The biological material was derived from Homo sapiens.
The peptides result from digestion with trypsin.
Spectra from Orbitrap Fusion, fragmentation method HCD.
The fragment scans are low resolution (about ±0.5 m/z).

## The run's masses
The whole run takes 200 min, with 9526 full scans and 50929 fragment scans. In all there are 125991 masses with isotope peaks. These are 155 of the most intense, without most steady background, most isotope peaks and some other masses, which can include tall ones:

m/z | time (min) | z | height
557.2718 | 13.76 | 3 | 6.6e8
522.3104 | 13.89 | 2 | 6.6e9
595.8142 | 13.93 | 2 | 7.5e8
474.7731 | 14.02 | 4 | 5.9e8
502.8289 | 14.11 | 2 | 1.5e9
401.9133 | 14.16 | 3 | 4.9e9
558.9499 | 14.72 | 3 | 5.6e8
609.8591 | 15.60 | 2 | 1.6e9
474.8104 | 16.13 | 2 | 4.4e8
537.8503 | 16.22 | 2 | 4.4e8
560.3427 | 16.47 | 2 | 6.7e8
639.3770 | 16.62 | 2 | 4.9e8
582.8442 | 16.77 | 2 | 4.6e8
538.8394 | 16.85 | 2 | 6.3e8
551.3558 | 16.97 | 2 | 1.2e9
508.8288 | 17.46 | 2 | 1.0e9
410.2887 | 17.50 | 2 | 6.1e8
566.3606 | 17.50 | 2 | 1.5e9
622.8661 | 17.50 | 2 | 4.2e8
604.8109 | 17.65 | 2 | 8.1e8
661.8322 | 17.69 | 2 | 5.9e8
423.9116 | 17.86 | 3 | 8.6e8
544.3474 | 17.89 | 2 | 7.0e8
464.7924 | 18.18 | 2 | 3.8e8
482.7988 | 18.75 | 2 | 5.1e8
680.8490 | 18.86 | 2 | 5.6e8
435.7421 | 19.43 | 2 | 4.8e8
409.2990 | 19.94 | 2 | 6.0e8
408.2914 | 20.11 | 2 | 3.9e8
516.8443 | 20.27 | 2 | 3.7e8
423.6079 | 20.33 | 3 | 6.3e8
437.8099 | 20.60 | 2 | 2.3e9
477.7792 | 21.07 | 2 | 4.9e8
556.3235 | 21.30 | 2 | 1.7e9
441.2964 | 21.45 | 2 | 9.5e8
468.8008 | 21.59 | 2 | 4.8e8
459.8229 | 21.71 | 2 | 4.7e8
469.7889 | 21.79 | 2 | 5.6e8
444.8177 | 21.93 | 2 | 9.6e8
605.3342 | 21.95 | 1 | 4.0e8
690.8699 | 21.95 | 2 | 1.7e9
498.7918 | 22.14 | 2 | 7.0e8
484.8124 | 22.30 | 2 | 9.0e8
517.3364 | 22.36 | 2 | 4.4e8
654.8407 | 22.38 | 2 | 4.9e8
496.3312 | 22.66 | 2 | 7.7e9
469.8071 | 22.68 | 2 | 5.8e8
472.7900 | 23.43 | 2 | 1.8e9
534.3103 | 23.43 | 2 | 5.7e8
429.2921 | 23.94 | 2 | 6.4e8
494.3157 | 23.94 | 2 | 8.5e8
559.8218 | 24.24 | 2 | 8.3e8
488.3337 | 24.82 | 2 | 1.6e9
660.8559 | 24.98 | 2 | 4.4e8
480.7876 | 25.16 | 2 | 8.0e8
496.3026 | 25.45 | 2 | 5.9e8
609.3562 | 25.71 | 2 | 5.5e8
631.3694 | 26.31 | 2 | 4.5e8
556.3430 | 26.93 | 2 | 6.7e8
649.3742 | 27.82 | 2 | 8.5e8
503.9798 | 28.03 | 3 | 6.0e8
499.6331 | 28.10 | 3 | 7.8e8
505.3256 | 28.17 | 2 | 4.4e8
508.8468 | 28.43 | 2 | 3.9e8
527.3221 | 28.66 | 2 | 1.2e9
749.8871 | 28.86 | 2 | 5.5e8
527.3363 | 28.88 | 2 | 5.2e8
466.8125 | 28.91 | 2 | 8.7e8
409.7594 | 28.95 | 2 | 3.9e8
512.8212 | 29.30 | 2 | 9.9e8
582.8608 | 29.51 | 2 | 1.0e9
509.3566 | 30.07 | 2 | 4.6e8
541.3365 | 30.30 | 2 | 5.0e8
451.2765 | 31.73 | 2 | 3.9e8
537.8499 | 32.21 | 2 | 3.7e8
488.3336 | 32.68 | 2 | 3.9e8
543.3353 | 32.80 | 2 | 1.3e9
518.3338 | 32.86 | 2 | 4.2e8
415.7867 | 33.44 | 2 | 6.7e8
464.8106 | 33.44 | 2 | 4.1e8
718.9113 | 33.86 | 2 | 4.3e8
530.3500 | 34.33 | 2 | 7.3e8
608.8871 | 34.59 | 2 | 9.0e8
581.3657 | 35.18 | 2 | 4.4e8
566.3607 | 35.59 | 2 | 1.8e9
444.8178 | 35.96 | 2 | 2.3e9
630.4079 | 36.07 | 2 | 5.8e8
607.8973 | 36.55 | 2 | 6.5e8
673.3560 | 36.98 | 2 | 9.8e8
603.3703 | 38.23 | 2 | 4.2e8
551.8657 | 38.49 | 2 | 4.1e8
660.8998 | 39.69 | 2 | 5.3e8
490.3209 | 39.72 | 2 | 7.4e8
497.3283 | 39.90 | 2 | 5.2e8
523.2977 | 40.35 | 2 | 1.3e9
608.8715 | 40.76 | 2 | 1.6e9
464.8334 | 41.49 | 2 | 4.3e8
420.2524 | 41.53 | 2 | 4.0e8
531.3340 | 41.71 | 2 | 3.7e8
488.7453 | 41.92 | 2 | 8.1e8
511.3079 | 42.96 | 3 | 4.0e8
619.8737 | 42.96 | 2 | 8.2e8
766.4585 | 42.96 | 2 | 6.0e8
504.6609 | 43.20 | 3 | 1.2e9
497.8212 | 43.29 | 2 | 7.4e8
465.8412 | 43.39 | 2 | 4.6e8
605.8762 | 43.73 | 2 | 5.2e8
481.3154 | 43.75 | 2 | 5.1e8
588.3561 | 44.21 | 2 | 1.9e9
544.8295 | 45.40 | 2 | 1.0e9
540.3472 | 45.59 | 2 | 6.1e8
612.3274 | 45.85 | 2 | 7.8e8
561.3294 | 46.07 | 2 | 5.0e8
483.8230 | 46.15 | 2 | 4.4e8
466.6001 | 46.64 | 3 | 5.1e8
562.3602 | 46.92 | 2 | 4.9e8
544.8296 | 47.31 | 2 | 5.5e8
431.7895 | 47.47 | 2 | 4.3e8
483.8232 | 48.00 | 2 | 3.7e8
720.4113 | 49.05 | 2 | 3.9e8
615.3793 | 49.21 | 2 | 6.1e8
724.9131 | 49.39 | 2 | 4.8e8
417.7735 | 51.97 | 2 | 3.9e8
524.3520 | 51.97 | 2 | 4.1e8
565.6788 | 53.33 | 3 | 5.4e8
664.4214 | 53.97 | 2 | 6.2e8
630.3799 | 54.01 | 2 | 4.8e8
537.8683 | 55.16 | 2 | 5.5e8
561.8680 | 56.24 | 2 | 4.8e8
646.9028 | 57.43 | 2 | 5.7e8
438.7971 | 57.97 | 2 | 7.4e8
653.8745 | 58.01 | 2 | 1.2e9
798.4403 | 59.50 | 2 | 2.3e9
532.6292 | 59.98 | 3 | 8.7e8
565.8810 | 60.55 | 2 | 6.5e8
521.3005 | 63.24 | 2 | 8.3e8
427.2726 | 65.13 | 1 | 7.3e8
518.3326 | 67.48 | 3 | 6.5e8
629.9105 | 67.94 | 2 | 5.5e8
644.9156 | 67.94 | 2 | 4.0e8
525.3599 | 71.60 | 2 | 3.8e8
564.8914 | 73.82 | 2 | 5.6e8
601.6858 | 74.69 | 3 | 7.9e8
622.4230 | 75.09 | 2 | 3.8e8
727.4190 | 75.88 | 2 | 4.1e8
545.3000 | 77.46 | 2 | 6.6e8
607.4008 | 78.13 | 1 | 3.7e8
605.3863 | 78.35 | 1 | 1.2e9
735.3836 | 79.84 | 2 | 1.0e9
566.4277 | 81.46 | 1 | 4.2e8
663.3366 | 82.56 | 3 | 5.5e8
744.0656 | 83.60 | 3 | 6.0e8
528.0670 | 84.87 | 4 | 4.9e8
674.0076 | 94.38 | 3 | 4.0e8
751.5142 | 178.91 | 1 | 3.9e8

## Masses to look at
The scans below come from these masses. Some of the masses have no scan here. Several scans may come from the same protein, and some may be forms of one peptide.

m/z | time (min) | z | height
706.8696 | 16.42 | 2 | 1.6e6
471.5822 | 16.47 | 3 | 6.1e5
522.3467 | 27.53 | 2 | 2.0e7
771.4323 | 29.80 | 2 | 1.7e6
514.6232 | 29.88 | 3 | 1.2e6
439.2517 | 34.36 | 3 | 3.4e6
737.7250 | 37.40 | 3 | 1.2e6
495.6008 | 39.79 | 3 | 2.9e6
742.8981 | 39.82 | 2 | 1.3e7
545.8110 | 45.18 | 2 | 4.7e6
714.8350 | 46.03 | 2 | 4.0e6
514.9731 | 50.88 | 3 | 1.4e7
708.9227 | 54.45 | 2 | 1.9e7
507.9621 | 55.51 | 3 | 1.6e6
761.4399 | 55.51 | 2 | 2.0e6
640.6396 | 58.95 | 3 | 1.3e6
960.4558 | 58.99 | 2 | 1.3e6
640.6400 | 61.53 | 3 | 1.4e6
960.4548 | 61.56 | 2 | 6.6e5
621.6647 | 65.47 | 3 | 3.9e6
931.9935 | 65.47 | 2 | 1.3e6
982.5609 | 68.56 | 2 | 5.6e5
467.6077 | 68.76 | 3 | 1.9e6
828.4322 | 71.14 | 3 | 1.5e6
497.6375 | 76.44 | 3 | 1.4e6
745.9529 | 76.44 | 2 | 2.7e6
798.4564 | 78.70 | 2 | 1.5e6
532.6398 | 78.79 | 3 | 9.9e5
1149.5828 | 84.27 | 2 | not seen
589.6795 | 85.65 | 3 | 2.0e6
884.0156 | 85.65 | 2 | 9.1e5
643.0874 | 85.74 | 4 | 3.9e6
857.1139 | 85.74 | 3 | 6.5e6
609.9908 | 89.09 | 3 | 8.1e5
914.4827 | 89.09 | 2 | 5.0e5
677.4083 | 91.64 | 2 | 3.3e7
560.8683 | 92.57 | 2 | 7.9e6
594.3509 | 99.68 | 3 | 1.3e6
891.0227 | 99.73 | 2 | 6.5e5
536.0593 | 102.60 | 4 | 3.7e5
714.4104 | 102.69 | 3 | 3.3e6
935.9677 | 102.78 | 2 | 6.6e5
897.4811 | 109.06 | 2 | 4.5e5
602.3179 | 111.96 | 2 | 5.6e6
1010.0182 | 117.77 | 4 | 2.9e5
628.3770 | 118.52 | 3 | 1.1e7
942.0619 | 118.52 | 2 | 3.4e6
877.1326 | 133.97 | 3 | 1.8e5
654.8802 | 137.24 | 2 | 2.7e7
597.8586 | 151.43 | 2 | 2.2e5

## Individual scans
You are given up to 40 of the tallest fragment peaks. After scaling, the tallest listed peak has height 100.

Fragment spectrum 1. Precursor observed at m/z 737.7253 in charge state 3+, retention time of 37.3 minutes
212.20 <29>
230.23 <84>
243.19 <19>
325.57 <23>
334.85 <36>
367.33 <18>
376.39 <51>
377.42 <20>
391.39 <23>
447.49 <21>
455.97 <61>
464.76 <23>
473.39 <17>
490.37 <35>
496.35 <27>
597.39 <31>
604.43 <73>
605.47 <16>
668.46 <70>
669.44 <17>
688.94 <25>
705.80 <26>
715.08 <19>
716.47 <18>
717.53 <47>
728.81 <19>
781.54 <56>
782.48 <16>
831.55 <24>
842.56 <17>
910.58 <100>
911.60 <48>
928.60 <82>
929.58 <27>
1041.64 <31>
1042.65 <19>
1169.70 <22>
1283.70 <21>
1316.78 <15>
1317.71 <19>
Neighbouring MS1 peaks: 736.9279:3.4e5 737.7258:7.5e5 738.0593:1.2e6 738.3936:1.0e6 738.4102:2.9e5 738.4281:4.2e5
ID: (tmt)-HETALEMQNPNLNNK(tmt) 0.99
Source protein: Serine protease FAM111B (FAM111B, Q6SJ93)
Fragment assignments: 910.58 b6 | 928.60 y6 | 604.43 y3 | 668.46 b4 | 455.97 b6^2+ | 781.54 b5 | 376.39 y1 | 911.60 b6 13C | 717.53 y4 | 334.85 b4^2+ | 490.37 y2 | 597.39 b3 | 1041.64 b7 | 496.35 b2 | 929.58 y6 13C | 831.55 y5 | 464.76 y6^2+ | 391.39 b5^2+ | 1169.70 b8 | 1283.70 b9 | 367.33 b1 | 473.39 y2-17 | 669.44 b4 13C | 782.48 b5 13C | 605.47 y3 13C

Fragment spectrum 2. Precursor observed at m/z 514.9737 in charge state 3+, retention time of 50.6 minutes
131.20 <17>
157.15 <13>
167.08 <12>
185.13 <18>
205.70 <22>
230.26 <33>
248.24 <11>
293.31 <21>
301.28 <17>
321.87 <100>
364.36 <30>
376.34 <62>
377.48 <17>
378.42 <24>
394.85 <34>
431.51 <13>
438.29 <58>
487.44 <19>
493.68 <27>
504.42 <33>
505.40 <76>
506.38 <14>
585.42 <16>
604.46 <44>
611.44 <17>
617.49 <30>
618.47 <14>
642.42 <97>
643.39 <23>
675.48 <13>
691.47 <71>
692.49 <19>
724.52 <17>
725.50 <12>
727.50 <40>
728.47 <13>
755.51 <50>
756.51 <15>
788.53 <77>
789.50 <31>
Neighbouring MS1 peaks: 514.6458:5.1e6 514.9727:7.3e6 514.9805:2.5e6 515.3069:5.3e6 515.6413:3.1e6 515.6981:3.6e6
ID: (tmt)-AHFGLPSVEK(tmt) 0.99
Source protein: AP-1 complex subunit mu-2 (AP1M2, Q9Y6Q5)
Fragment assignments: 321.87 b4^2+ | 642.42 b4 | 788.53 y5 | 505.40 y2 | 691.47 y4 | 376.34 y1 | 438.29 b2 | 755.51 b5 | 604.46 y3 | 394.85 y5^2+ | 789.50 y5 13C | 378.42 b5^2+ | 643.39 b4 13C | 293.31 b3^2+ | 692.49 y4 13C | 487.44 y2-18 | 377.48 y1 13C | 301.28 b1 | 585.42 b3 | 756.51 b5 13C | 506.38 y2 13C

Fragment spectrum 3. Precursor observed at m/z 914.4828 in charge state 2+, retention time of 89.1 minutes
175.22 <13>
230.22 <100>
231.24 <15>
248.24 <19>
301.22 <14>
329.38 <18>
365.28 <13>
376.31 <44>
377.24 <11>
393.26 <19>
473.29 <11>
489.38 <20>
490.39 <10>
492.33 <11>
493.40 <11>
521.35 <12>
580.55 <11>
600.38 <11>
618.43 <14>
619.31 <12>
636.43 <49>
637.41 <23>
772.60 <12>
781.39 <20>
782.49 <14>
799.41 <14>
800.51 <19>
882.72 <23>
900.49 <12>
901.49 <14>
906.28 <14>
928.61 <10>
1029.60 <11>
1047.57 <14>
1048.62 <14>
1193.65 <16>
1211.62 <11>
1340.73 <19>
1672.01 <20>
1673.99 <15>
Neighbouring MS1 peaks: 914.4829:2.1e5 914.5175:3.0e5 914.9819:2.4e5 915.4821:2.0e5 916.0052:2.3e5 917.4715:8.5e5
ID: (tmt)-YQDYTFYELK(tmt) 0.99
Source protein: Unconventional myosin-Ia (MYO1A, Q9UBC5)
Fragment assignments: 636.43 b3 | 376.31 y1 | 637.41 b3 13C | 781.39 b4-18 or y4 | 489.38 y2 | 393.26 b1 | 1193.65 b7-17 | 1047.57 b6 | 906.28 p-17^2+ | 618.43 y3 | 799.41 b4 | 365.28 a1 | 900.49 b5 | 521.35 b2 | 600.38 y3-18 | 1029.60 y6 | 377.24 y1 13C | 928.61 y5

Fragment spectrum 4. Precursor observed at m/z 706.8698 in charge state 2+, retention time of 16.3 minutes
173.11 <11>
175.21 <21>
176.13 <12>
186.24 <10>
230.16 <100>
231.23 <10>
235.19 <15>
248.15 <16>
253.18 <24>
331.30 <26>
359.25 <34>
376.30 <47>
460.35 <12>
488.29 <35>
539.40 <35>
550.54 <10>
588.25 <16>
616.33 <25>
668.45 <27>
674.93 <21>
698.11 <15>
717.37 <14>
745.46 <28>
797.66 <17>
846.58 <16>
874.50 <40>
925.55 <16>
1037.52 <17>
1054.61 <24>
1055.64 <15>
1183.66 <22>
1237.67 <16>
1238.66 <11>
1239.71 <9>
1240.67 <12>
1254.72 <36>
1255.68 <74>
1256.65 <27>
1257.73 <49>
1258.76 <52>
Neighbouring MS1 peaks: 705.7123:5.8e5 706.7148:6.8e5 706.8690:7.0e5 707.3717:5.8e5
ID: (tmt)-EEQEEYK(tmt) 0.99
Source protein: Unconventional myosin-Ia (MYO1A, Q9UBC5) (or a close relative)
Fragment assignments: 376.30 y1 | 874.50 b5 | 488.29 b2 | 539.40 y2 | 359.25 b1 | 745.46 b4 | 668.45 y3 | 331.30 a1 | 616.33 b3 | 1054.61 y6 | 1037.52 b6 | 797.66 y4 | 588.25 a3 | 925.55 y5 | 698.11 p-18^2+ | 1055.64 y6 13C | 460.35 a2

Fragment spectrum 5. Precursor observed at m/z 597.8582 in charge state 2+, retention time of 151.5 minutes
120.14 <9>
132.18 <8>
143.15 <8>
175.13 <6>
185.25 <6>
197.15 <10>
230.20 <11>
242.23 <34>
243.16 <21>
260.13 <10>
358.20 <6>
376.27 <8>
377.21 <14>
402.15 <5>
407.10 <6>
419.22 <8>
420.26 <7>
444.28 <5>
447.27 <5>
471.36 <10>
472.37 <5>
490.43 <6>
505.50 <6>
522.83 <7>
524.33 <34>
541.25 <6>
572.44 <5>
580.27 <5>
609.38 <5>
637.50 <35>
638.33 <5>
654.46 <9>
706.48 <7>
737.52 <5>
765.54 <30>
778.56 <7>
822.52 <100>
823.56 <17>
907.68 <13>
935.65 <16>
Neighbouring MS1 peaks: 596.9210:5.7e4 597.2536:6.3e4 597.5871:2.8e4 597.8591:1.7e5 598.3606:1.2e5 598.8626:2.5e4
ID: (tmt)-FFLQGIQL 0.99
Source protein: Lysosome-associated membrane glycoprotein 1 (LAMP1, P11279)
Fragment assignments: 822.52 b5 | 637.50 b3 | 524.33 b2 | 242.23 y2-18 | 765.54 b4 | 823.56 b5 13C | 935.65 b6 | 377.21 b1 | 907.68 a6 | 260.13 y2 | 654.46 y6-17 | 120.14 immonium F | 132.18 y1 | 737.52 a4 | 638.33 b3 13C | 609.38 a3

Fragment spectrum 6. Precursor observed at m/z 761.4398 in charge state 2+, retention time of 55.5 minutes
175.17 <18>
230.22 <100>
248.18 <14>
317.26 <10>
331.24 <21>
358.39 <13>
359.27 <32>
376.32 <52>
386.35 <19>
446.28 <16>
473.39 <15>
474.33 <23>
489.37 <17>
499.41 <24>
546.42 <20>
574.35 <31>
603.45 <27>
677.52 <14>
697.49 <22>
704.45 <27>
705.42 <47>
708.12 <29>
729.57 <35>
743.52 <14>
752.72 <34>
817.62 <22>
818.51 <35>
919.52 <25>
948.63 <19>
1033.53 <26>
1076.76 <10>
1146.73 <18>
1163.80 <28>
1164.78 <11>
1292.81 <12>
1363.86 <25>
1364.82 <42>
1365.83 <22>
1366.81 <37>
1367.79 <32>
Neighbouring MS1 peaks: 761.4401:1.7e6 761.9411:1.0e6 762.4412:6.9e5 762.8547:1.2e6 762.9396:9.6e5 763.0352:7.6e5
ID: (tmt)-ESQMLTNLK(tmt) 0.99
Source protein: Centromere protein U (CENPU, Q71F23)
Fragment assignments: 376.32 y1 | 705.42 b4 | 818.51 b5 | 752.72 p-18^2+ | 359.27 b1 | 574.35 b3 | 1163.80 y8 | 704.45 y4 | 603.45 y3 | 1033.53 b7 | 919.52 b6 | 817.62 y5 | 331.24 a1 | 546.42 a3 | 948.63 y6 | 1146.73 b8 or y8-17 | 489.37 y2 | 446.28 b2 | 358.39 y1-18 | 1164.78 y8 13C | 1076.76 y7

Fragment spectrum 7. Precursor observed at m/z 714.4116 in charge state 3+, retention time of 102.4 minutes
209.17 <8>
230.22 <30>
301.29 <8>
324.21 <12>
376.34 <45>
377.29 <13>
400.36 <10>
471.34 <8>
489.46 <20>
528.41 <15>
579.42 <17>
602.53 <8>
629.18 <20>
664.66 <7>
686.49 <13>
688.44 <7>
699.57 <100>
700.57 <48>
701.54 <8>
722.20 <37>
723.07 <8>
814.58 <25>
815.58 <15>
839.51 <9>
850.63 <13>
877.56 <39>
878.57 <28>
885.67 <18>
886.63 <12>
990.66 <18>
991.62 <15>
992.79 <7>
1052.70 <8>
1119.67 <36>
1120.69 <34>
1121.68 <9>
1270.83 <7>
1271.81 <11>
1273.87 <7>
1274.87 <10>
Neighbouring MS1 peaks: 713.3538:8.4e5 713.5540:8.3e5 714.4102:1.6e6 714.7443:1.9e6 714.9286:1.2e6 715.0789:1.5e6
ID: (tmt)-AVAGWYLEHADPLLK(tmt) 0.99
Source protein: Mitochondrial inner membrane m-AAA protease component AFG3L2 (AFG3L2, Q9Y4W6)
Fragment assignments: 699.57 y4 | 700.57 y4 13C | 376.34 y1 | 877.56 b6 | 722.20 b11^2+ | 1119.67 b8 | 878.57 b6 13C | 814.58 y5 | 629.18 b9^2+ | 489.46 y2 | 990.66 b7 | 885.67 y6 | 528.41 b4 | 815.58 y5 13C | 686.49 a5 | 377.29 y1 13C | 886.63 y6 13C | 400.36 b2 | 471.34 b3 | 602.53 y3 | 301.29 b1 | 664.66 b10^2+

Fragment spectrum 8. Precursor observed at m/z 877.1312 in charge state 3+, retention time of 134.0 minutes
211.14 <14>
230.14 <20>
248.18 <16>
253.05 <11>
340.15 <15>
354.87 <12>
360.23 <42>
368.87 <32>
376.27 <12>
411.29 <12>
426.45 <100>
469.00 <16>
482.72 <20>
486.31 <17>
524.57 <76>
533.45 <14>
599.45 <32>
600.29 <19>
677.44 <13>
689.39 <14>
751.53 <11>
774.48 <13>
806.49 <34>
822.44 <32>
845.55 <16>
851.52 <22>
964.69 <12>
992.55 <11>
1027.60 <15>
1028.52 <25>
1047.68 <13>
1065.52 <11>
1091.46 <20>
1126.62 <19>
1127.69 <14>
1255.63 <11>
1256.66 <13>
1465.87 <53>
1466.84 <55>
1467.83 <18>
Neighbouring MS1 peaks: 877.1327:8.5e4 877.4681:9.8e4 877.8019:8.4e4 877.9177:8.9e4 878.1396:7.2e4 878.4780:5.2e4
ID: (tmt)-QQLHDITVPLEVFEYIDQGR 0.99
Source protein: Mediator of RNA polymerase II transcription subunit 10 (MED10, Q9BTT4)
Fragment assignments: 426.45 b5^2+ | 1466.84 y12 13C | 1465.87 y12 | 360.23 y3 | 368.87 b4^2+ | 599.45 b3 | 851.52 b5 | 482.72 b6^2+ | 1126.62 y9 | 486.31 b2 | 1027.60 y8 | 533.45 b7^2+ | 1127.69 y9 13C | 1047.68 b7-18 | 376.27 y6^2+ | 964.69 b6 | 751.53 y6 | 1255.63 y10 | 1065.52 b7

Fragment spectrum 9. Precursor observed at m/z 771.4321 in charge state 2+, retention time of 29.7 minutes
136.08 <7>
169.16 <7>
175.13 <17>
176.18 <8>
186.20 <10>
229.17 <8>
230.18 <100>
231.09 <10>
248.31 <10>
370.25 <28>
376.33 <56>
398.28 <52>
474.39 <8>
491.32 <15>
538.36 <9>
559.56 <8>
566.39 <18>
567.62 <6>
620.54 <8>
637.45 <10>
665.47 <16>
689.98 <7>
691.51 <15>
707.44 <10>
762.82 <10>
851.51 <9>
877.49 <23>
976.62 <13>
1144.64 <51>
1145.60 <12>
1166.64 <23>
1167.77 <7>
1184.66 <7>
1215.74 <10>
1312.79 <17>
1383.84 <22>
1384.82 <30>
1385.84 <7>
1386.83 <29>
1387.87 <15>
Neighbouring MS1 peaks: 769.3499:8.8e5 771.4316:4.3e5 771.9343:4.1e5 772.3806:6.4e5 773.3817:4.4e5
ID: (tmt)-PAPAVGEAEDK(tmt) 0.99
Source protein: Y-box-binding protein 3 (YBX3, P16989)
Fragment assignments: 376.33 y1 | 398.28 b2 | 1144.64 y9 | 370.25 a2 | 877.49 y6 | 1166.64 b10 | 566.39 b4 | 665.47 b5 | 691.51 y4 | 491.32 y2 | 976.62 y7 | 1145.60 y9 13C | 637.45 a5 | 1215.74 y10 | 851.51 b7 | 538.36 a4 | 474.39 y2-17 | 620.54 y3 | 1167.77 b10 13C

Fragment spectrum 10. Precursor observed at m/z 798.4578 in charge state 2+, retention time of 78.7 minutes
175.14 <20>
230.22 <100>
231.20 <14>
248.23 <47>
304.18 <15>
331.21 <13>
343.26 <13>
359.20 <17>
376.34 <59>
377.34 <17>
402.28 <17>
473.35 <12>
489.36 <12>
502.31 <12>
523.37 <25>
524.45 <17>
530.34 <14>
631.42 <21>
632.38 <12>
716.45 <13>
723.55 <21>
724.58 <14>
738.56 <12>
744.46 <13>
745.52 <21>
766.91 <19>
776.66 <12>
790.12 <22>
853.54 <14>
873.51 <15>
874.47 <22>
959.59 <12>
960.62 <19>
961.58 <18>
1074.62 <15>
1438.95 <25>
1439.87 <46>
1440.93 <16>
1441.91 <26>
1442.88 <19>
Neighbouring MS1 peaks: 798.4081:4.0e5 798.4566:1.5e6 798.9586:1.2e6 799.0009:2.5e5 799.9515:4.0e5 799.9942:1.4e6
ID: (tmt)-GNETIESIFK(tmt) 0.99
Source protein: Bridge-like lipid transfer protein family member 3B (BLTP3B, A0JNW5)
Fragment assignments: 376.34 y1 | 523.37 y2 | 723.55 y4 | 631.42 b4 | 960.62 b7 | 377.34 y1 13C | 873.51 b6 | 530.34 b3 | 744.46 b5 | 716.45 a5 | 502.31 a3

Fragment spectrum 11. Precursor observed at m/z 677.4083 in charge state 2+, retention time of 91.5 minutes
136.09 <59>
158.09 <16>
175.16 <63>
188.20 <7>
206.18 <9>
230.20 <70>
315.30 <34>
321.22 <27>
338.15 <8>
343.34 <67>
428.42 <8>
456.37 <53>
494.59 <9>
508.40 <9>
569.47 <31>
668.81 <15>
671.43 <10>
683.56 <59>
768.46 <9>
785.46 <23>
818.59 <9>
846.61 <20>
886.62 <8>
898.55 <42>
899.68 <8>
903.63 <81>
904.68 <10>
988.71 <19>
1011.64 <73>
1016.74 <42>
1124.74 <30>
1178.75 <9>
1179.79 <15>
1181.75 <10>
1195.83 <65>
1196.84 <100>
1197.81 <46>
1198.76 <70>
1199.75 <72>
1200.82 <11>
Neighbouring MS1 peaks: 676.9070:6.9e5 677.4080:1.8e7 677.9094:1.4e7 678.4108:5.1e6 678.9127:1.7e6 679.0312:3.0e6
ID: (tmt)-LLLNYGLYR 0.99
Source protein: Histone deacetylase 1 (HDAC1, Q13547) (or a close relative)
Fragment assignments: 903.63 b6 | 1011.64 y8 | 343.34 b1 | 175.16 y1 | 136.09 immonium Y | 683.56 b4 | 456.37 b2 | 898.55 y7 | 1016.74 b7 | 315.30 a1 | 569.47 b3 | 321.22 y2-17 | 785.46 y6 | 846.61 b5 | 988.71 a7 | 158.09 y1-17 | 1179.79 b8 | 668.81 p-18^2+ | 671.43 y5 | 904.68 b6 13C | 508.40 y4 | 768.46 y6-17 | 818.59 a5 | 428.42 a2 | 338.15 y2 | 899.68 y7 13C | 886.62 b6-17

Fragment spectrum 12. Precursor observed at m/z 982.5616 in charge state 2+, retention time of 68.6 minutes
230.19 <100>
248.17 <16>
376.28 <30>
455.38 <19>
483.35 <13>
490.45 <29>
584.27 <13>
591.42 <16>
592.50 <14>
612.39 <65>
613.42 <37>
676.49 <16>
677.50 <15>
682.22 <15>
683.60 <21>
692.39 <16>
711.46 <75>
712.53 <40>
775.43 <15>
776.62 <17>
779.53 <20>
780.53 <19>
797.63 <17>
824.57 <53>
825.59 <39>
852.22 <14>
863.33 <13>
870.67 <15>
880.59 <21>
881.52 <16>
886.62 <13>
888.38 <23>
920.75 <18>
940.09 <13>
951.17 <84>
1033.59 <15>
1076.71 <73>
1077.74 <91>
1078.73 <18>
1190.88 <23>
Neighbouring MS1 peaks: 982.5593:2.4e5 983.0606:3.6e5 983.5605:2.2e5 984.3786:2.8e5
ID: (tmt)-M(ox)GLEVIPVTSTTNK(tmt) 0.99
Source protein: Pre-mRNA 3'-end-processing factor FIP1 (FIP1L1, Q6UN15)
Fragment assignments: 1076.71 y8 | 376.28 y1 | 490.45 y2 | 880.59 y6 | 779.53 y5 | 591.42 y3 | 676.49 b4 | 692.39 y4 | 870.67 b6-18 | 775.43 b5

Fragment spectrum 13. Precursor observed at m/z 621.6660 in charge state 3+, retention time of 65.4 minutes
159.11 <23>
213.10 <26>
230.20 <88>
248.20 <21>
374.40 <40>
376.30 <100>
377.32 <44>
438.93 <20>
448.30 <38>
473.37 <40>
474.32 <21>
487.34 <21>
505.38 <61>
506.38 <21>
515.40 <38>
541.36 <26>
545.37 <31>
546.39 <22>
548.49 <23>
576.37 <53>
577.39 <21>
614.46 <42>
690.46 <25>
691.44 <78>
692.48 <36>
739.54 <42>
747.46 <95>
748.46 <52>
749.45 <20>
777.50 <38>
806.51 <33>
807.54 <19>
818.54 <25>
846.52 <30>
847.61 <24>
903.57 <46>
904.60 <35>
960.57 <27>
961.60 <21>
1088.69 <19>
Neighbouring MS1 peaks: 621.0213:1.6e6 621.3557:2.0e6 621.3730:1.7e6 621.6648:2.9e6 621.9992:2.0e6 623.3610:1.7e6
ID: (tmt)-FAQNGVNPDWEK(tmt) 0.99
Source protein: Mini-chromosome maintenance complex-binding protein (MCMBP, Q9BTE3)
Fragment assignments: 376.30 y1 | 747.46 b5 | 691.44 y3 | 505.38 y2 | 576.37 b3 | 748.46 b5 13C | 903.57 y5 | 448.30 b2 | 692.48 y3 13C | 806.51 y4 | 846.52 b6 | 960.57 b7 | 690.46 b4 | 818.54 a6 | 159.11 immonium W | 548.49 a3 | 487.34 y2-18 | 506.38 y2 13C | 577.39 b3 13C | 807.54 y4 13C

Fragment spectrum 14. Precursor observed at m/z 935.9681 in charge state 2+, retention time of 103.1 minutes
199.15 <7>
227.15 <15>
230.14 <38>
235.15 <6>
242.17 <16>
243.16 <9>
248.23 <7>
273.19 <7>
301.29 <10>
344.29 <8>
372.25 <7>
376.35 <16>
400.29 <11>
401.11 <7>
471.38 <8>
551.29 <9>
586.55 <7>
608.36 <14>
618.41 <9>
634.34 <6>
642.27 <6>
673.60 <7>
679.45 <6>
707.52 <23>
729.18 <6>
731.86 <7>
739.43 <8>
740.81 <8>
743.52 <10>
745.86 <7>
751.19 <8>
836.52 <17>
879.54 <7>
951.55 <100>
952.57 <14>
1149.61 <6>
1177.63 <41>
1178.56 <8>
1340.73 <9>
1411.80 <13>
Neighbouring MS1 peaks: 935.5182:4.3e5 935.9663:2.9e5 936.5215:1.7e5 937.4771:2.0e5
ID: (tmt)-ASYGVEDPEYAVTQL 0.99
Source protein: Stomatin-like protein 2, mitochondrial (STOML2, Q9UJZ1)
Fragment assignments: 951.55 b7 | 1177.63 b9 | 707.52 b5 | 836.52 b6 | 242.17 y2-18 | 952.57 b7 13C | 608.36 b4 | 1411.80 b11 | 301.29 b1 | 551.29 b3 | 1340.73 b10 | 1178.56 b9 13C | 344.29 y3-17 | 273.19 a1 | 1149.61 a9 | 679.45 a5

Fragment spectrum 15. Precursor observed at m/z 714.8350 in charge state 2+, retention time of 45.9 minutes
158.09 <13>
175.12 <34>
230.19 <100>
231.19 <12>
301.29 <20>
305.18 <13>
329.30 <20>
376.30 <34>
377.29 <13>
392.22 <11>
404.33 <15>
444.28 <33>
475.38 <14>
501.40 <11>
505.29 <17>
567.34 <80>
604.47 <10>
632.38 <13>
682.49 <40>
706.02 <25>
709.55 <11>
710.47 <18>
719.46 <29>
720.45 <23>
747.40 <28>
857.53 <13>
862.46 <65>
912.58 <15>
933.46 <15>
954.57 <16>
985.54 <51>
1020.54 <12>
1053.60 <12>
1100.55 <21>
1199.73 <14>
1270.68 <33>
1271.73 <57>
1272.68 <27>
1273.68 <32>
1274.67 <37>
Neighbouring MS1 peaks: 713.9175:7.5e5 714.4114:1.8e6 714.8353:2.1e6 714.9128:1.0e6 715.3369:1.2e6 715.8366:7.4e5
ID: (tmt)-VDGMDDASSFR 0.99
Source protein: Unconventional myosin-Ia (MYO1A, Q9UBC5)
Fragment assignments: 567.34 y5 | 862.46 b6 | 985.54 y9 | 682.49 y6 | 175.12 y1 | 444.28 b2 | 747.40 b5 | 706.02 p-18^2+ | 1100.55 y10 | 329.30 b1 | 301.29 a1 | 933.46 b7 | 158.09 y1-17 | 305.18 y2-17 | 632.38 b4 | 1020.54 b8 | 501.40 b3 | 392.22 y3-17 | 604.47 a4

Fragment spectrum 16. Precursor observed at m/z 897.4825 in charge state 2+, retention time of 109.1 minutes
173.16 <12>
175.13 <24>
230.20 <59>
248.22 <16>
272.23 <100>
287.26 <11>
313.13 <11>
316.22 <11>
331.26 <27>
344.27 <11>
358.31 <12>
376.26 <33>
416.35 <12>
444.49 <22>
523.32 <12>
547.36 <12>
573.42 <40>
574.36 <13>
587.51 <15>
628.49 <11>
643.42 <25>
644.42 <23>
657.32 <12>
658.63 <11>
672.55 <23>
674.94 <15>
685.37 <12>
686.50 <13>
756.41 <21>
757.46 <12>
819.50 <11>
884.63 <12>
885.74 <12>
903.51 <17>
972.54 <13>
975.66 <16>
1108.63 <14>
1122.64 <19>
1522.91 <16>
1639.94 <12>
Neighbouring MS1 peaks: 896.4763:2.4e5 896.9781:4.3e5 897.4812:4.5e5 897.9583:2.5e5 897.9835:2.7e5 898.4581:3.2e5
ID: (tmt)-TIEVFC(cam)EYFK(tmt) 0.99
Source protein: AP-1 complex subunit mu-2 (AP1M2, Q9Y6Q5)
Fragment assignments: 573.42 b3 | 376.26 y1 | 331.26 b1 | 672.55 b4 | 444.49 b2 | 1122.64 y6 | 975.66 y5 | 1108.63 b7 | 574.36 b3 13C | 686.50 y3 | 416.35 a2 | 358.31 y1-18 | 523.32 y2 | 819.50 b5

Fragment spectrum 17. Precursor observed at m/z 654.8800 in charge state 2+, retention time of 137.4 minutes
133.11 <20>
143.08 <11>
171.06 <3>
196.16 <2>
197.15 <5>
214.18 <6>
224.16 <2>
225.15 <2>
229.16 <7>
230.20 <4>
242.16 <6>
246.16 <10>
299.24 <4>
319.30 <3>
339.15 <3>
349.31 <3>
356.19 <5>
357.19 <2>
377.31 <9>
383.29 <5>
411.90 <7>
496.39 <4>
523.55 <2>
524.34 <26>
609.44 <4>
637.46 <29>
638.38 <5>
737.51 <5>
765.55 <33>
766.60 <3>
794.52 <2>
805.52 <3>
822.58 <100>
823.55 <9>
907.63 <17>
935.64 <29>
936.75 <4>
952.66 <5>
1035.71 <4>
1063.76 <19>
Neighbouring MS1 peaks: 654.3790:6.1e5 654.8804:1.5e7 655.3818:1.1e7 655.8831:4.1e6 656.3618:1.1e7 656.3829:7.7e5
Against scan 5, this peptide measures about 114.04 Da heavier. Recurring here: scan 5's b1, b2, b3, b4, b5 and b6. Moved by the same mass: scan 5's y1 to 246.16 (y2 here).
ID: (tmt)-FFLQGIQLN 0.99
Source protein: Lysosome-associated membrane glycoprotein 1 (LAMP1, P11279)
Fragment assignments: 822.58 b5 | 765.55 b4 | 637.46 b3 | 935.64 b6 | 524.34 b2 | 133.11 y1 | 1063.76 b7 | 907.63 a6 | 246.16 y2 | 377.31 b1 | 823.55 b5 13C | 229.16 y2-17 | 638.38 b3 13C | 356.19 y3-18 | 737.51 a4 | 936.75 b6 13C | 496.39 a2 | 609.44 a3 | 1035.71 a7 | 805.52 b5-17 | 766.60 b4 13C | 349.31 a1 | 794.52 a5

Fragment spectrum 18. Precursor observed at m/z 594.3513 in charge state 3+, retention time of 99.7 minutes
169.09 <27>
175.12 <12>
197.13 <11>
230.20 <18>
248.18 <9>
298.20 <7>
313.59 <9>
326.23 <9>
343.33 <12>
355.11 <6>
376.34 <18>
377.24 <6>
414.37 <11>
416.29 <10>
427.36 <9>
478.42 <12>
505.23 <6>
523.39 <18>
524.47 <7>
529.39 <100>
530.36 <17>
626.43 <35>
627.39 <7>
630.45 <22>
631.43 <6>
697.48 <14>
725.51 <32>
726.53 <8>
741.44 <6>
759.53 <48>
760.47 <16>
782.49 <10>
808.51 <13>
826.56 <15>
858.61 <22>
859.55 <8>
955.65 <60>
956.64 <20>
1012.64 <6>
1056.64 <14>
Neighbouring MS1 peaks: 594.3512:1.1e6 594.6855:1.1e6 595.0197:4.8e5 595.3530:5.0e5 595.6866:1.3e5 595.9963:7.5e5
ID: (tmt)-LADPVTPVETILQR 0.99
Source protein: Guanine nucleotide-binding protein-like 3-like protein (GNL3L, Q9NVN8)
Fragment assignments: 529.39 y4 or b3 | 955.65 y8 | 759.53 y6 | 626.43 b4 | 725.51 b5 | 630.45 y5 | 858.61 y7 | 956.64 y8 13C | 760.47 y6 13C | 826.56 b6 | 697.48 a5 | 1056.64 y9 | 808.51 b6-18 | 478.42 y8^2+ | 175.12 y1 | 343.33 b1 | 414.37 b2 | 416.29 y3 | 726.53 b5 13C | 859.55 y7 13C | 627.39 b4 13C | 741.44 y6-18 | 631.43 y5 13C

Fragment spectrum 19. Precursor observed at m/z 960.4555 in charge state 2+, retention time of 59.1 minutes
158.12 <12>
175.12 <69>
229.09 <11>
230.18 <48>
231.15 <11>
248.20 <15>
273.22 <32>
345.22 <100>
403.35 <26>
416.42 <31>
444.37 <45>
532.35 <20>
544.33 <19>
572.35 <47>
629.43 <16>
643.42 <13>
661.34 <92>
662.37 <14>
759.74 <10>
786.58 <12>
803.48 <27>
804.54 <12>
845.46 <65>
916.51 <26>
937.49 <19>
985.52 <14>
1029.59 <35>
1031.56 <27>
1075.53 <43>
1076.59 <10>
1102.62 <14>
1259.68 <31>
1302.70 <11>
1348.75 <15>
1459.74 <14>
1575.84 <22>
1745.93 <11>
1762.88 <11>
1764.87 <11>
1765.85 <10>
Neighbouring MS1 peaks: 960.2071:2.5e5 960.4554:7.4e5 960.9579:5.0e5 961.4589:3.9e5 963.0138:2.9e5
ID: (tmt)-DVQGTDAS(fo)LDEELDR 0.85
Source protein: Stomatin-like protein 2, mitochondrial (STOML2, Q9UJZ1)
Fragment assignments: 345.22 b1 | 661.34 y5 | 175.12 y1 | 845.46 b6 | 572.35 b3 | 444.37 b2 | 1075.53 y9 | 273.22 y2-17 | 416.42 a2 | 1259.68 b10 | 1031.56 b8 | 916.51 b7 | 403.35 y3 | 1575.84 y14 | 532.35 y4 | 544.33 a3 | 629.43 b4 | 1348.75 y12 | 1459.74 y13-17 | 662.37 y5 13C | 643.42 y5-18 | 158.12 y1-17 | 1745.93 b14 | 1076.59 y9 13C

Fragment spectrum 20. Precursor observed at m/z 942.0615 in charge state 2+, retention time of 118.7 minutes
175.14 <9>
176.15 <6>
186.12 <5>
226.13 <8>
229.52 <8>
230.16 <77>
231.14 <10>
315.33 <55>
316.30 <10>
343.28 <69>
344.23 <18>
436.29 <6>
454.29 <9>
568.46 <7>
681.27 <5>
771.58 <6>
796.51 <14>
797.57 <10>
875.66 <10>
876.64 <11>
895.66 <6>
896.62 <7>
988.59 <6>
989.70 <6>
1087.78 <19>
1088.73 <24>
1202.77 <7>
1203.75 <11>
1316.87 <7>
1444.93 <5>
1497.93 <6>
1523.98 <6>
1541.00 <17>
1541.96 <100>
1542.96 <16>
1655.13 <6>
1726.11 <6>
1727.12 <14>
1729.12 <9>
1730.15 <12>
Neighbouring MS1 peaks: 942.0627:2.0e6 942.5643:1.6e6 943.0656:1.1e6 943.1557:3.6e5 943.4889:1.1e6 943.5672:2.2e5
ID: (tmt)-LPGAIDVIGQTITISR 0.90
Source protein: Pre-mRNA 3'-end-processing factor FIP1 (FIP1L1, Q6UN15)
Fragment assignments: 343.28 b1 | 315.33 a1 | 1087.78 y10 | 1541.00 y15 | 796.51 b6 | 875.66 y8 | 175.14 y1 | 568.46 b4 | 1202.77 y11 | 895.66 b7 | 1523.98 y15-17 | 988.59 y9

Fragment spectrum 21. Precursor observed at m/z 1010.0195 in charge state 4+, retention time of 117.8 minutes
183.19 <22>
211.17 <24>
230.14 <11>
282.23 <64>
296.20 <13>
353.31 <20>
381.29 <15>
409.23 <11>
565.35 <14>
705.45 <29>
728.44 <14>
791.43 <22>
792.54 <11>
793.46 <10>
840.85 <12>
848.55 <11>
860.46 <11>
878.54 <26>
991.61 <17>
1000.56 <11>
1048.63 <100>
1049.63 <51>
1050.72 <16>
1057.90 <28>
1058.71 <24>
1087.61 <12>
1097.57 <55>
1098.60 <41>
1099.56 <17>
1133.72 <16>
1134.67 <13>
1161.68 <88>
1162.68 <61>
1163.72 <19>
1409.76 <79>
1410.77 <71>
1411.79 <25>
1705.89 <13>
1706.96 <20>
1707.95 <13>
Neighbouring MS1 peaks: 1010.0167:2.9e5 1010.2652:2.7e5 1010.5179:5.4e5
ID: (tmt)-ENSGSSSIGIPIAVPTPSPPTIGPAAPGSAPGSQYGTMTR 0.90
Source protein: Isoform 3 of Abl interactor 1 (ABI1, Q8IZP0-3)
Fragment assignments: 1048.63 b9 | 1161.68 b10 | 1409.76 y14 | 1410.77 y14 13C | 1162.68 b10 13C | 1097.57 y10 | 1049.63 b9 13C | 1098.60 y10 13C | 705.45 y14^2+ | 1057.90 y22^2+ | 878.54 b7 | 791.43 b6 | 991.61 b8 | 1133.72 a10 | 728.44 y6 | 565.35 y5 | 1705.89 y18 | 860.46 b7-18 | 1000.56 y9 | 792.54 b6 13C

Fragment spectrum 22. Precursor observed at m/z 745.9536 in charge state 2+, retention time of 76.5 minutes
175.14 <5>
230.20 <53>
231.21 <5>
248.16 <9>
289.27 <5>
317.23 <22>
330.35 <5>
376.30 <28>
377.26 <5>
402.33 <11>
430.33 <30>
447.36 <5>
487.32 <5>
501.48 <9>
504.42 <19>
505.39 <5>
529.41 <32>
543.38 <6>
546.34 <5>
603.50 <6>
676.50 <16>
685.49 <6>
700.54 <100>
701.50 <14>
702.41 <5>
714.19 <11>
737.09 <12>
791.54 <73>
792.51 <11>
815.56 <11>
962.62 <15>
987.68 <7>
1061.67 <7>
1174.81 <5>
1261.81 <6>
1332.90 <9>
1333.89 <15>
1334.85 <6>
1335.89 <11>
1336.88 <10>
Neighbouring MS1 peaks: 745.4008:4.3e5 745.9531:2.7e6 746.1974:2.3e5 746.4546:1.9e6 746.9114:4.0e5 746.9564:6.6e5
ID: (tmt)-SLVFDPVQK(tmt) 0.99
Source protein: Metastasis-associated protein MTA2 (MTA2, O94776)
Fragment assignments: 700.54 y4 | 791.54 b5 | 529.41 b3 | 430.33 b2 | 376.30 y1 | 317.23 b1 | 504.42 y2 | 676.50 b4 | 962.62 y6 | 701.50 y4 13C | 737.09 p-18^2+ | 792.51 b5 13C | 402.33 a2 | 815.56 y5 | 501.48 a3 | 1061.67 y7 | 987.68 b7 | 603.50 y3 | 1174.81 y8 | 289.27 a1 | 377.26 y1 13C | 487.32 y2-17 | 505.39 y2 13C

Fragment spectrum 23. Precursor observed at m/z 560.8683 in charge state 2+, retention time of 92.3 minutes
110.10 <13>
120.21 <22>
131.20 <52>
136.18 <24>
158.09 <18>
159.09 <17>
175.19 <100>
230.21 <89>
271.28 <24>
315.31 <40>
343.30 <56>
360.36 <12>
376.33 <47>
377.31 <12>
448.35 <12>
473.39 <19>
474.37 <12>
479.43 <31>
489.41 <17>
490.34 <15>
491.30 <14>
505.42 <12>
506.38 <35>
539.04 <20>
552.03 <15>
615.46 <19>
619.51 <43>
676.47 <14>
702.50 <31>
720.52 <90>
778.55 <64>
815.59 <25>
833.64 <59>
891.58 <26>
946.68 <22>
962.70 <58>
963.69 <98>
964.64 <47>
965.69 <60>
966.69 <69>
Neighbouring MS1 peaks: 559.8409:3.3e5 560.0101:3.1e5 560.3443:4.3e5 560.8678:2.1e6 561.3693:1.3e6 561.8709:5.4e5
ID: (tmt)-IYLTLLR 0.90; alternatively (tmt)-LYITLIR 0.05
The sequence fits with Ile and with Leu.
Source protein: Mini-chromosome maintenance complex-binding protein (MCMBP, Q9BTE3) (or a close relative)
Fragment assignments for the leading candidate: 175.19 y1 | 720.52 b4 | 778.55 y6 | 833.64 b5 | 343.30 b1 | 619.51 b3 | 315.31 a1 | 506.38 b2 | 702.50 b4-18 | 815.59 b5-18 | 136.18 immonium Y | 271.28 y2-17 | 946.68 b6 | 615.46 y5 | 158.09 y1-17 | 552.03 p-18^2+

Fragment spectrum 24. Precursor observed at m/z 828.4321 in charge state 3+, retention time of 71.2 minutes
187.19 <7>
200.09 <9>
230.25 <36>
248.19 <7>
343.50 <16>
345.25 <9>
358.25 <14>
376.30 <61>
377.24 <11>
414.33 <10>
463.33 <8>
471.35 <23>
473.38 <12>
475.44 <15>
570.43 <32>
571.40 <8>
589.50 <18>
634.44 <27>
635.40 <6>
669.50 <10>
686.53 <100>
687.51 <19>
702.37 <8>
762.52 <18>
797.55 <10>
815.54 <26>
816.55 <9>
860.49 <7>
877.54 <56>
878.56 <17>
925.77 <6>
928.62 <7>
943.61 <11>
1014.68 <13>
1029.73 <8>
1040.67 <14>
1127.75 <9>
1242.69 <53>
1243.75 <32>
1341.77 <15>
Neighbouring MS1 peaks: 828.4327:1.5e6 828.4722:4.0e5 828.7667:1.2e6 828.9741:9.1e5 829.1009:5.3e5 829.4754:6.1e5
ID: (tmt)-QLYQDYSDVQAQEPNVK(tmt) 0.99
Source protein: Centromere protein U (CENPU, Q71F23)
Fragment assignments: 686.53 y4 | 376.30 y1 | 877.54 b5 | 1242.69 b8 | 1243.75 b8 13C | 634.44 b3 | 815.54 y5 | 471.35 b2 | 687.51 y4 13C | 589.50 y3 | 762.52 b4 | 878.56 b5 13C | 475.44 y2 | 1341.77 b9 | 1040.67 b6 | 358.25 b1 | 1014.68 y7 | 943.61 y6 | 377.24 y1 13C | 797.55 y5-18 | 669.50 y4-17 | 1127.75 b7 | 816.55 y5 13C | 463.33 y6-18^2+ | 860.49 b5-17 | 635.40 b3 13C | 925.77 y14^2+

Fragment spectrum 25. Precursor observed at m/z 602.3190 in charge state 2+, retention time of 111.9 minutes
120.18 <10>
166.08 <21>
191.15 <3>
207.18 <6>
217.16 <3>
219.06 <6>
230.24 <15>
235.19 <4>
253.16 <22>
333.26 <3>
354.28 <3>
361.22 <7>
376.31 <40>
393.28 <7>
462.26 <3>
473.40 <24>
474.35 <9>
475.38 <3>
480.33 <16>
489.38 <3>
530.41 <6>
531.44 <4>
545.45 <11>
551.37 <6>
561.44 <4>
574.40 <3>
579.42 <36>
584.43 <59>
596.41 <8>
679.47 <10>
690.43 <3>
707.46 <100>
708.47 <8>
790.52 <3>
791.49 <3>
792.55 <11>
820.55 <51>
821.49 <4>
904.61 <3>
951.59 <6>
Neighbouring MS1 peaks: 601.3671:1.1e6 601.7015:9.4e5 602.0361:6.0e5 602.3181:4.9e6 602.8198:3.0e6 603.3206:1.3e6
ID: (tmt)-YSVQLMSF 0.99
Source protein: Lysosome-associated membrane glycoprotein 1 (LAMP1, P11279)
Fragment assignments: 707.46 b4 | 820.55 b5 | 579.42 b3 | 253.16 y2 | 166.08 y1 | 480.33 b2 | 792.55 a5 | 679.47 a4 | 120.18 immonium F | 708.47 b4 13C | 393.28 b1 | 951.59 b6 | 551.37 a3 | 561.44 b3-18 | 821.49 b5 13C | 235.19 y2-18 | 462.26 b2-18 | 690.43 b4-17

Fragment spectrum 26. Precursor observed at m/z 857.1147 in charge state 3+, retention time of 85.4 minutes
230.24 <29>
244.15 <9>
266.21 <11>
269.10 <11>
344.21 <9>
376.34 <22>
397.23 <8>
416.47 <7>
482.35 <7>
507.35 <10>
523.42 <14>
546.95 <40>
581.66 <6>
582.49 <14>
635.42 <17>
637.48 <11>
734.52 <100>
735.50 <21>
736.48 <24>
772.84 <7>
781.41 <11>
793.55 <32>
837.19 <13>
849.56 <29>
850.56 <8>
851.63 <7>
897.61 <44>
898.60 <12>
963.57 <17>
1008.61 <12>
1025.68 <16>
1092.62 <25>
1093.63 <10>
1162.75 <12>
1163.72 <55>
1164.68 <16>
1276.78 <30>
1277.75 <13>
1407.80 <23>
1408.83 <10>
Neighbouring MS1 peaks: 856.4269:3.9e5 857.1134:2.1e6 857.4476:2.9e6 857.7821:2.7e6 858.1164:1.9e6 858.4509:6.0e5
ID: (tmt)-NYQTLNEAIMHQYPNFK(tmt) 0.99
Source protein: Serine protease FAM111B (FAM111B, Q6SJ93)
Fragment assignments: 734.52 y4 | 1163.72 b8 | 897.61 y5 | 546.95 b7^2+ | 1276.78 b9 | 849.56 b5 | 1092.62 b7 | 736.48 b4 | 1407.80 b10 | 376.34 y1 | 735.50 y4 13C | 635.42 b3 | 963.57 b6 | 1025.68 y6 | 1164.68 b8 13C | 523.42 y2 | 582.49 b8^2+ | 837.19 b12^2+ | 1277.75 b9 13C | 898.60 y5 13C | 1162.75 y7 | 1008.61 y6-17 | 637.48 y3 | 1408.83 b10 13C | 1093.63 b7 13C | 507.35 b2 | 344.21 b1 | 850.56 b5 13C | 482.35 b6^2+ | 772.84 b11^2+

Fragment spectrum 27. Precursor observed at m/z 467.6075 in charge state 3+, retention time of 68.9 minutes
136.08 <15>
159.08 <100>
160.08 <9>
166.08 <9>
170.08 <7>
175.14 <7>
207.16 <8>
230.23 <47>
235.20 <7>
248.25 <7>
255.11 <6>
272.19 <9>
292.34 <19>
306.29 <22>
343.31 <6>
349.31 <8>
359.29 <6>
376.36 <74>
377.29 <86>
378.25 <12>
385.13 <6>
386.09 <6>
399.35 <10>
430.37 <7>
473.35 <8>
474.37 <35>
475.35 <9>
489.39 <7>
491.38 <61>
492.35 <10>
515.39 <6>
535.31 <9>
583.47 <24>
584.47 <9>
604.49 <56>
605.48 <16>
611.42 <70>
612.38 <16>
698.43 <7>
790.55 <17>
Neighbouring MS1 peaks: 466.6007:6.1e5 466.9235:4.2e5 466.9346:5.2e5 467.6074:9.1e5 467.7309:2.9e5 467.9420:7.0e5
ID: (tmt)-FPHWLDK(tmt) 0.99
Source protein: STEAP1 protein (STEAP1, Q9UHE8) (or a close relative)
Fragment assignments: 159.08 immonium W | 377.29 b1 | 376.36 y1 | 611.42 b3 | 491.38 y2 | 604.49 y3 | 474.37 b2 | 583.47 a3 | 306.29 b3^2+ | 790.55 y4 | 612.38 b3 13C | 605.48 y3 13C | 378.25 b1 13C | 399.35 b4^2+ | 492.35 y2 13C | 475.35 b2 13C | 473.35 y2-18 | 349.31 a1 | 359.29 y1-17

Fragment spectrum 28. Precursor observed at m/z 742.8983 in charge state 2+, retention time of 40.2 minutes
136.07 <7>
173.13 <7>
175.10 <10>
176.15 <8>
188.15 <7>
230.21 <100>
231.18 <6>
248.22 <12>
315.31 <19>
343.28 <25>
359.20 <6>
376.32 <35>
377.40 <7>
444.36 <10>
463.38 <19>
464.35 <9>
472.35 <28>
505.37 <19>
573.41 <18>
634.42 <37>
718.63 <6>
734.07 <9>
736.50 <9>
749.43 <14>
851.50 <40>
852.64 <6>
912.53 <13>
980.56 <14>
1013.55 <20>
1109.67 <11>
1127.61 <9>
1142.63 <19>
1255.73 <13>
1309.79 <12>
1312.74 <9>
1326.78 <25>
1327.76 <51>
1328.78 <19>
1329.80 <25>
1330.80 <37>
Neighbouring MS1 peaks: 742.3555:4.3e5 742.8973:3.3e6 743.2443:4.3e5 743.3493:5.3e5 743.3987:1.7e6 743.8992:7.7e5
ID: (tmt)-LETYDEEK(tmt) 0.99
Source protein: Serine protease FAM111B (FAM111B, Q6SJ93)
Fragment assignments: 851.50 b5 | 634.42 y3 | 376.32 y1 | 472.35 b2 | 343.28 b1 | 1013.55 y6 | 1142.63 y7 | 505.37 y2 | 315.31 a1 | 573.41 b3 | 980.56 b6 | 749.43 y4 | 912.53 y5 | 1109.67 b7 | 444.36 a2 | 734.07 p-18^2+ | 736.50 b4 | 136.07 immonium Y | 377.40 y1 13C | 852.64 b5 13C | 718.63 b4-18 | 359.20 y1-17

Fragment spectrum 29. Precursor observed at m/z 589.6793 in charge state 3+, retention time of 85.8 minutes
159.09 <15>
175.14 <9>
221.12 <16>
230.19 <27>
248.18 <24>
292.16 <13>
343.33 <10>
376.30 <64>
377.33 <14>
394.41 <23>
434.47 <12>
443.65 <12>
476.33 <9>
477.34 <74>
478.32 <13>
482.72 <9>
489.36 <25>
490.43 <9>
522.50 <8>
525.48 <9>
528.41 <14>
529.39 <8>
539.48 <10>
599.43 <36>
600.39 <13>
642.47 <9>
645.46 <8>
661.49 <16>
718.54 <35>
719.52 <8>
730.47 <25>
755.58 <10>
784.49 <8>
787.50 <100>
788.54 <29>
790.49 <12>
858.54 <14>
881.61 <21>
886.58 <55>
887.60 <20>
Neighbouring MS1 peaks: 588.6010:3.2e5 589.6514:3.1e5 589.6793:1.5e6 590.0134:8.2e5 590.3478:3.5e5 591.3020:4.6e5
ID: (tmt)-VAQAMGVYGALTK(tmt) 0.99
Source protein: Stomatin-like protein 2, mitochondrial (STOML2, Q9UJZ1)
Fragment assignments: 787.50 b6 | 477.34 y2 | 376.30 y1 | 886.58 b7 | 599.43 b4 | 718.54 y5 | 788.54 b6 13C | 730.47 b5 | 394.41 b6^2+ | 881.61 y6 | 887.60 b7 13C | 661.49 y4 | 377.33 y1 13C | 528.41 b3 | 478.32 y2 13C | 600.39 b4 13C | 525.48 b8^2+ | 719.52 y5 13C

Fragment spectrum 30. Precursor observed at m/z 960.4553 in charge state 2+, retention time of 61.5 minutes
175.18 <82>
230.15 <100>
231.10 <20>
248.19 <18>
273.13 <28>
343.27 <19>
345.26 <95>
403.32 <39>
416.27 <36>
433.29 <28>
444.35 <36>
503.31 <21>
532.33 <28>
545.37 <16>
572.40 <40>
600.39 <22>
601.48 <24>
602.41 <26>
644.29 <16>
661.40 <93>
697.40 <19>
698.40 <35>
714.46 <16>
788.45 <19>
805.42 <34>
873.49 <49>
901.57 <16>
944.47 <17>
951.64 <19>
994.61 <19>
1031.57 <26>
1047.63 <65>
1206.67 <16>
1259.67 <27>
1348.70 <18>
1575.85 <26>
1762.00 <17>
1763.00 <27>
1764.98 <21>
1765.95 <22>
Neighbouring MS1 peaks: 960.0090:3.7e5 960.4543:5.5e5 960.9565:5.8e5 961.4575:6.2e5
The same precursor as scan 19, but 2 min later. A modification may sit on another residue here, which would move the fragments between the two sites. Shared peaks include scan 19's b8, b10, y1, y3, y4, y5, y12 and y14.
ID: (tmt)-DVQGT(fo)DASLDEELDR 0.85
Source protein: Stomatin-like protein 2, mitochondrial (STOML2, Q9UJZ1)
Fragment assignments: 345.26 b1 | 661.40 y5 | 175.18 y1 | 1047.63 y9 | 873.49 b6 | 572.40 b3 | 403.32 y3 | 444.35 b2 | 416.27 a2 | 532.33 y4 | 273.13 y2-17 | 1259.67 b10 | 1575.85 y14 | 1031.57 b8 | 601.48 a4 | 951.64 p-18^2+ | 788.45 y14^2+ | 1348.70 y12 | 944.47 b7 | 644.29 y5-17

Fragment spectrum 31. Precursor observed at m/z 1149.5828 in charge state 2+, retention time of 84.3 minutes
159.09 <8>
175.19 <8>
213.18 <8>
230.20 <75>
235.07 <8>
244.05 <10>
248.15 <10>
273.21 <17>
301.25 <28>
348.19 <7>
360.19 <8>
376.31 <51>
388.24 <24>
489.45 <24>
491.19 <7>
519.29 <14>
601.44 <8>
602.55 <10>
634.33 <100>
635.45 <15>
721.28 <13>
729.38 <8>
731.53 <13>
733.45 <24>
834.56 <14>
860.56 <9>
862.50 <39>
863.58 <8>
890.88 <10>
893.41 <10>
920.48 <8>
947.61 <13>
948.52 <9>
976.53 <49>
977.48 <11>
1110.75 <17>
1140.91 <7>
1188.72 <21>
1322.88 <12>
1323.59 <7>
ID: (tmt)-ASMDVENPDYSEEILK(tmt) 0.99
Source protein: U3 small nucleolar RNA-associated protein 6 homolog (UTP6, Q9NYH9)
Fragment assignments: 634.33 b4 | 376.31 y1 | 976.53 b7 | 862.50 b6 | 301.25 b1 | 388.24 b2 | 733.45 b5 | 489.45 y2 | 1188.72 b9 | 273.21 a1 | 1110.75 y7 | 635.45 b4 13C | 519.29 b3 | 834.56 a6 | 947.61 y6 | 731.53 y4 | 1322.88 y9 | 977.48 b7 13C | 602.55 y3 | 860.56 y5 | 863.58 b6 13C | 360.19 a2 | 1323.59 a10 | 1140.91 p-18^2+

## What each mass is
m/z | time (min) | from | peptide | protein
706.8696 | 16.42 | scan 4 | (tmt)-EEQEEYK(tmt) | MYO1A (or a close relative)
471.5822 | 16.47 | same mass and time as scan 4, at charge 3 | (tmt)-EEQEEYK(tmt) | MYO1A (or a close relative)
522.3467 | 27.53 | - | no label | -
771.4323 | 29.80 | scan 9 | (tmt)-PAPAVGEAEDK(tmt) | YBX3
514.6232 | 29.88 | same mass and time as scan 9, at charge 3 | (tmt)-PAPAVGEAEDK(tmt) | YBX3
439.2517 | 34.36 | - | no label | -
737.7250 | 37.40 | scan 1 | (tmt)-HETALEMQNPNLNNK(tmt) | FAM111B
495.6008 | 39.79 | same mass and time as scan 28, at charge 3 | (tmt)-LETYDEEK(tmt) | FAM111B
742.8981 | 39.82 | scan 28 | (tmt)-LETYDEEK(tmt) | FAM111B
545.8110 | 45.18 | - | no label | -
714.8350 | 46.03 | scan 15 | (tmt)-VDGMDDASSFR | MYO1A
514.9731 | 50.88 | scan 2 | (tmt)-AHFGLPSVEK(tmt) | AP1M2
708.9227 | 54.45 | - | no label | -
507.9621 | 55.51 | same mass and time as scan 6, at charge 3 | (tmt)-ESQMLTNLK(tmt) | CENPU
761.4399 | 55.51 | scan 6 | (tmt)-ESQMLTNLK(tmt) | CENPU
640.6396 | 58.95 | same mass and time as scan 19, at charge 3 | (tmt)-DVQGTDAS(fo)LDEELDR | STOML2
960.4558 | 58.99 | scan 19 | (tmt)-DVQGTDAS(fo)LDEELDR | STOML2
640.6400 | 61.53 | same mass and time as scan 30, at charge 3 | (tmt)-DVQGT(fo)DASLDEELDR | STOML2
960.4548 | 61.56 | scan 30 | (tmt)-DVQGT(fo)DASLDEELDR | STOML2
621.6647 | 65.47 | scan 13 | (tmt)-FAQNGVNPDWEK(tmt) | MCMBP
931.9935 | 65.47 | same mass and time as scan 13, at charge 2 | (tmt)-FAQNGVNPDWEK(tmt) | MCMBP
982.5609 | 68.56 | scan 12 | (tmt)-M(ox)GLEVIPVTSTTNK(tmt) | FIP1L1
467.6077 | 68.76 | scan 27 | (tmt)-FPHWLDK(tmt) | STEAP1 (or a close relative)
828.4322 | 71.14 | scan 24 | (tmt)-QLYQDYSDVQAQEPNVK(tmt) | CENPU
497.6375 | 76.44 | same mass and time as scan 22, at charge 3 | (tmt)-SLVFDPVQK(tmt) | MTA2
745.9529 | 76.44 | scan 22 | (tmt)-SLVFDPVQK(tmt) | MTA2
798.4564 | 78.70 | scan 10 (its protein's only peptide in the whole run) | (tmt)-GNETIESIFK(tmt) | BLTP3B (rests on one peptide)
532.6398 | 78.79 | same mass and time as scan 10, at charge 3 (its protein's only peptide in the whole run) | (tmt)-GNETIESIFK(tmt) | BLTP3B (rests on one peptide)
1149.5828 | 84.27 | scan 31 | (tmt)-ASMDVENPDYSEEILK(tmt) | UTP6
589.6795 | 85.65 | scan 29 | (tmt)-VAQAMGVYGALTK(tmt) | STOML2
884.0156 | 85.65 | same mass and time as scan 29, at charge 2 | (tmt)-VAQAMGVYGALTK(tmt) | STOML2
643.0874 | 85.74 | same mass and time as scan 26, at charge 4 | (tmt)-NYQTLNEAIMHQYPNFK(tmt) | FAM111B
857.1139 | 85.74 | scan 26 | (tmt)-NYQTLNEAIMHQYPNFK(tmt) | FAM111B
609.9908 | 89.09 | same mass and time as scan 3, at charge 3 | (tmt)-YQDYTFYELK(tmt) | MYO1A
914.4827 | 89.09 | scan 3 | (tmt)-YQDYTFYELK(tmt) | MYO1A
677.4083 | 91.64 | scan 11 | (tmt)-LLLNYGLYR | HDAC1 (or a close relative)
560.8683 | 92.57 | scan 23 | (tmt)-IYLTLLR | MCMBP (or a close relative)
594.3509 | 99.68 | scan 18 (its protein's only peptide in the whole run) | (tmt)-LADPVTPVETILQR | GNL3L (rests on one peptide)
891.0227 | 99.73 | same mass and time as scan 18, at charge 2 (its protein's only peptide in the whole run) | (tmt)-LADPVTPVETILQR | GNL3L (rests on one peptide)
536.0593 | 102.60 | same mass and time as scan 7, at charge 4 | (tmt)-AVAGWYLEHADPLLK(tmt) | AFG3L2
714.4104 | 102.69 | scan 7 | (tmt)-AVAGWYLEHADPLLK(tmt) | AFG3L2
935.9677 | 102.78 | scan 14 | (tmt)-ASYGVEDPEYAVTQL | STOML2
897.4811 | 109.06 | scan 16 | (tmt)-TIEVFC(cam)EYFK(tmt) | AP1M2
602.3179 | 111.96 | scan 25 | (tmt)-YSVQLMSF | LAMP1
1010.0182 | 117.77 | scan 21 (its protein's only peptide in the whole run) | (tmt)-ENSGSSSIGIPIAVPTPSPPTIGPAAPGSAPGSQYGTMTR | ABI1 (rests on one peptide)
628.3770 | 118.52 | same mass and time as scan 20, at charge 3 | (tmt)-LPGAIDVIGQTITISR | FIP1L1
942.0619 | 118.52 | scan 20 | (tmt)-LPGAIDVIGQTITISR | FIP1L1
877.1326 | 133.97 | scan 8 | (tmt)-QQLHDITVPLEVFEYIDQGR | MED10
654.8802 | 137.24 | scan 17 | (tmt)-FFLQGIQLN | LAMP1
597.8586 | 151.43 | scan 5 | (tmt)-FFLQGIQL | LAMP1

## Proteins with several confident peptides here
- Scans 1, 26 and 28: 3 peptides of Serine protease FAM111B (FAM111B, Q6SJ93). These scans cover residues 63-77, 390-406 and 710-717 of its 734 residues.
- Scans 2 and 16: 2 peptides of AP-1 complex subunit mu-2 (AP1M2, Q9Y6Q5). These scans cover residues 87-96 and 358-367 of its 423 residues.
- Scans 3, 4 and 15: 3 peptides of Unconventional myosin-Ia (MYO1A, Q9UBC5). These scans cover residues 65-74, 235-245 and 415-421 of its 1043 residues. 1 of the peptides could also come from a close relative.
- Scans 5, 17 and 25: 3 peptides of Lysosome-associated membrane glycoprotein 1 (LAMP1, P11279). These scans cover residues 111-118 and 299-307 of its 417 residues.
- Scans 6 and 24: 2 peptides of Centromere protein U (CENPU, Q71F23). These scans cover residues 295-303 and 363-379 of its 418 residues.
- Scans 12 and 20: 2 peptides of Pre-mRNA 3'-end-processing factor FIP1 (FIP1L1, Q6UN15). These scans cover residues 197-210 and 310-325 of its 594 residues.
- Scans 13 and 23: 2 peptides of Mini-chromosome maintenance complex-binding protein (MCMBP, Q9BTE3). These scans cover residues 19-30 and 553-559 of its 642 residues. 1 of the peptides could also come from a close relative.
- Scans 14, 19, 29 and 30: 3 peptides of Stomatin-like protein 2, mitochondrial (STOML2, Q9UJZ1). These scans cover residues 115-129, 309-321 and 338-352 of its 356 residues.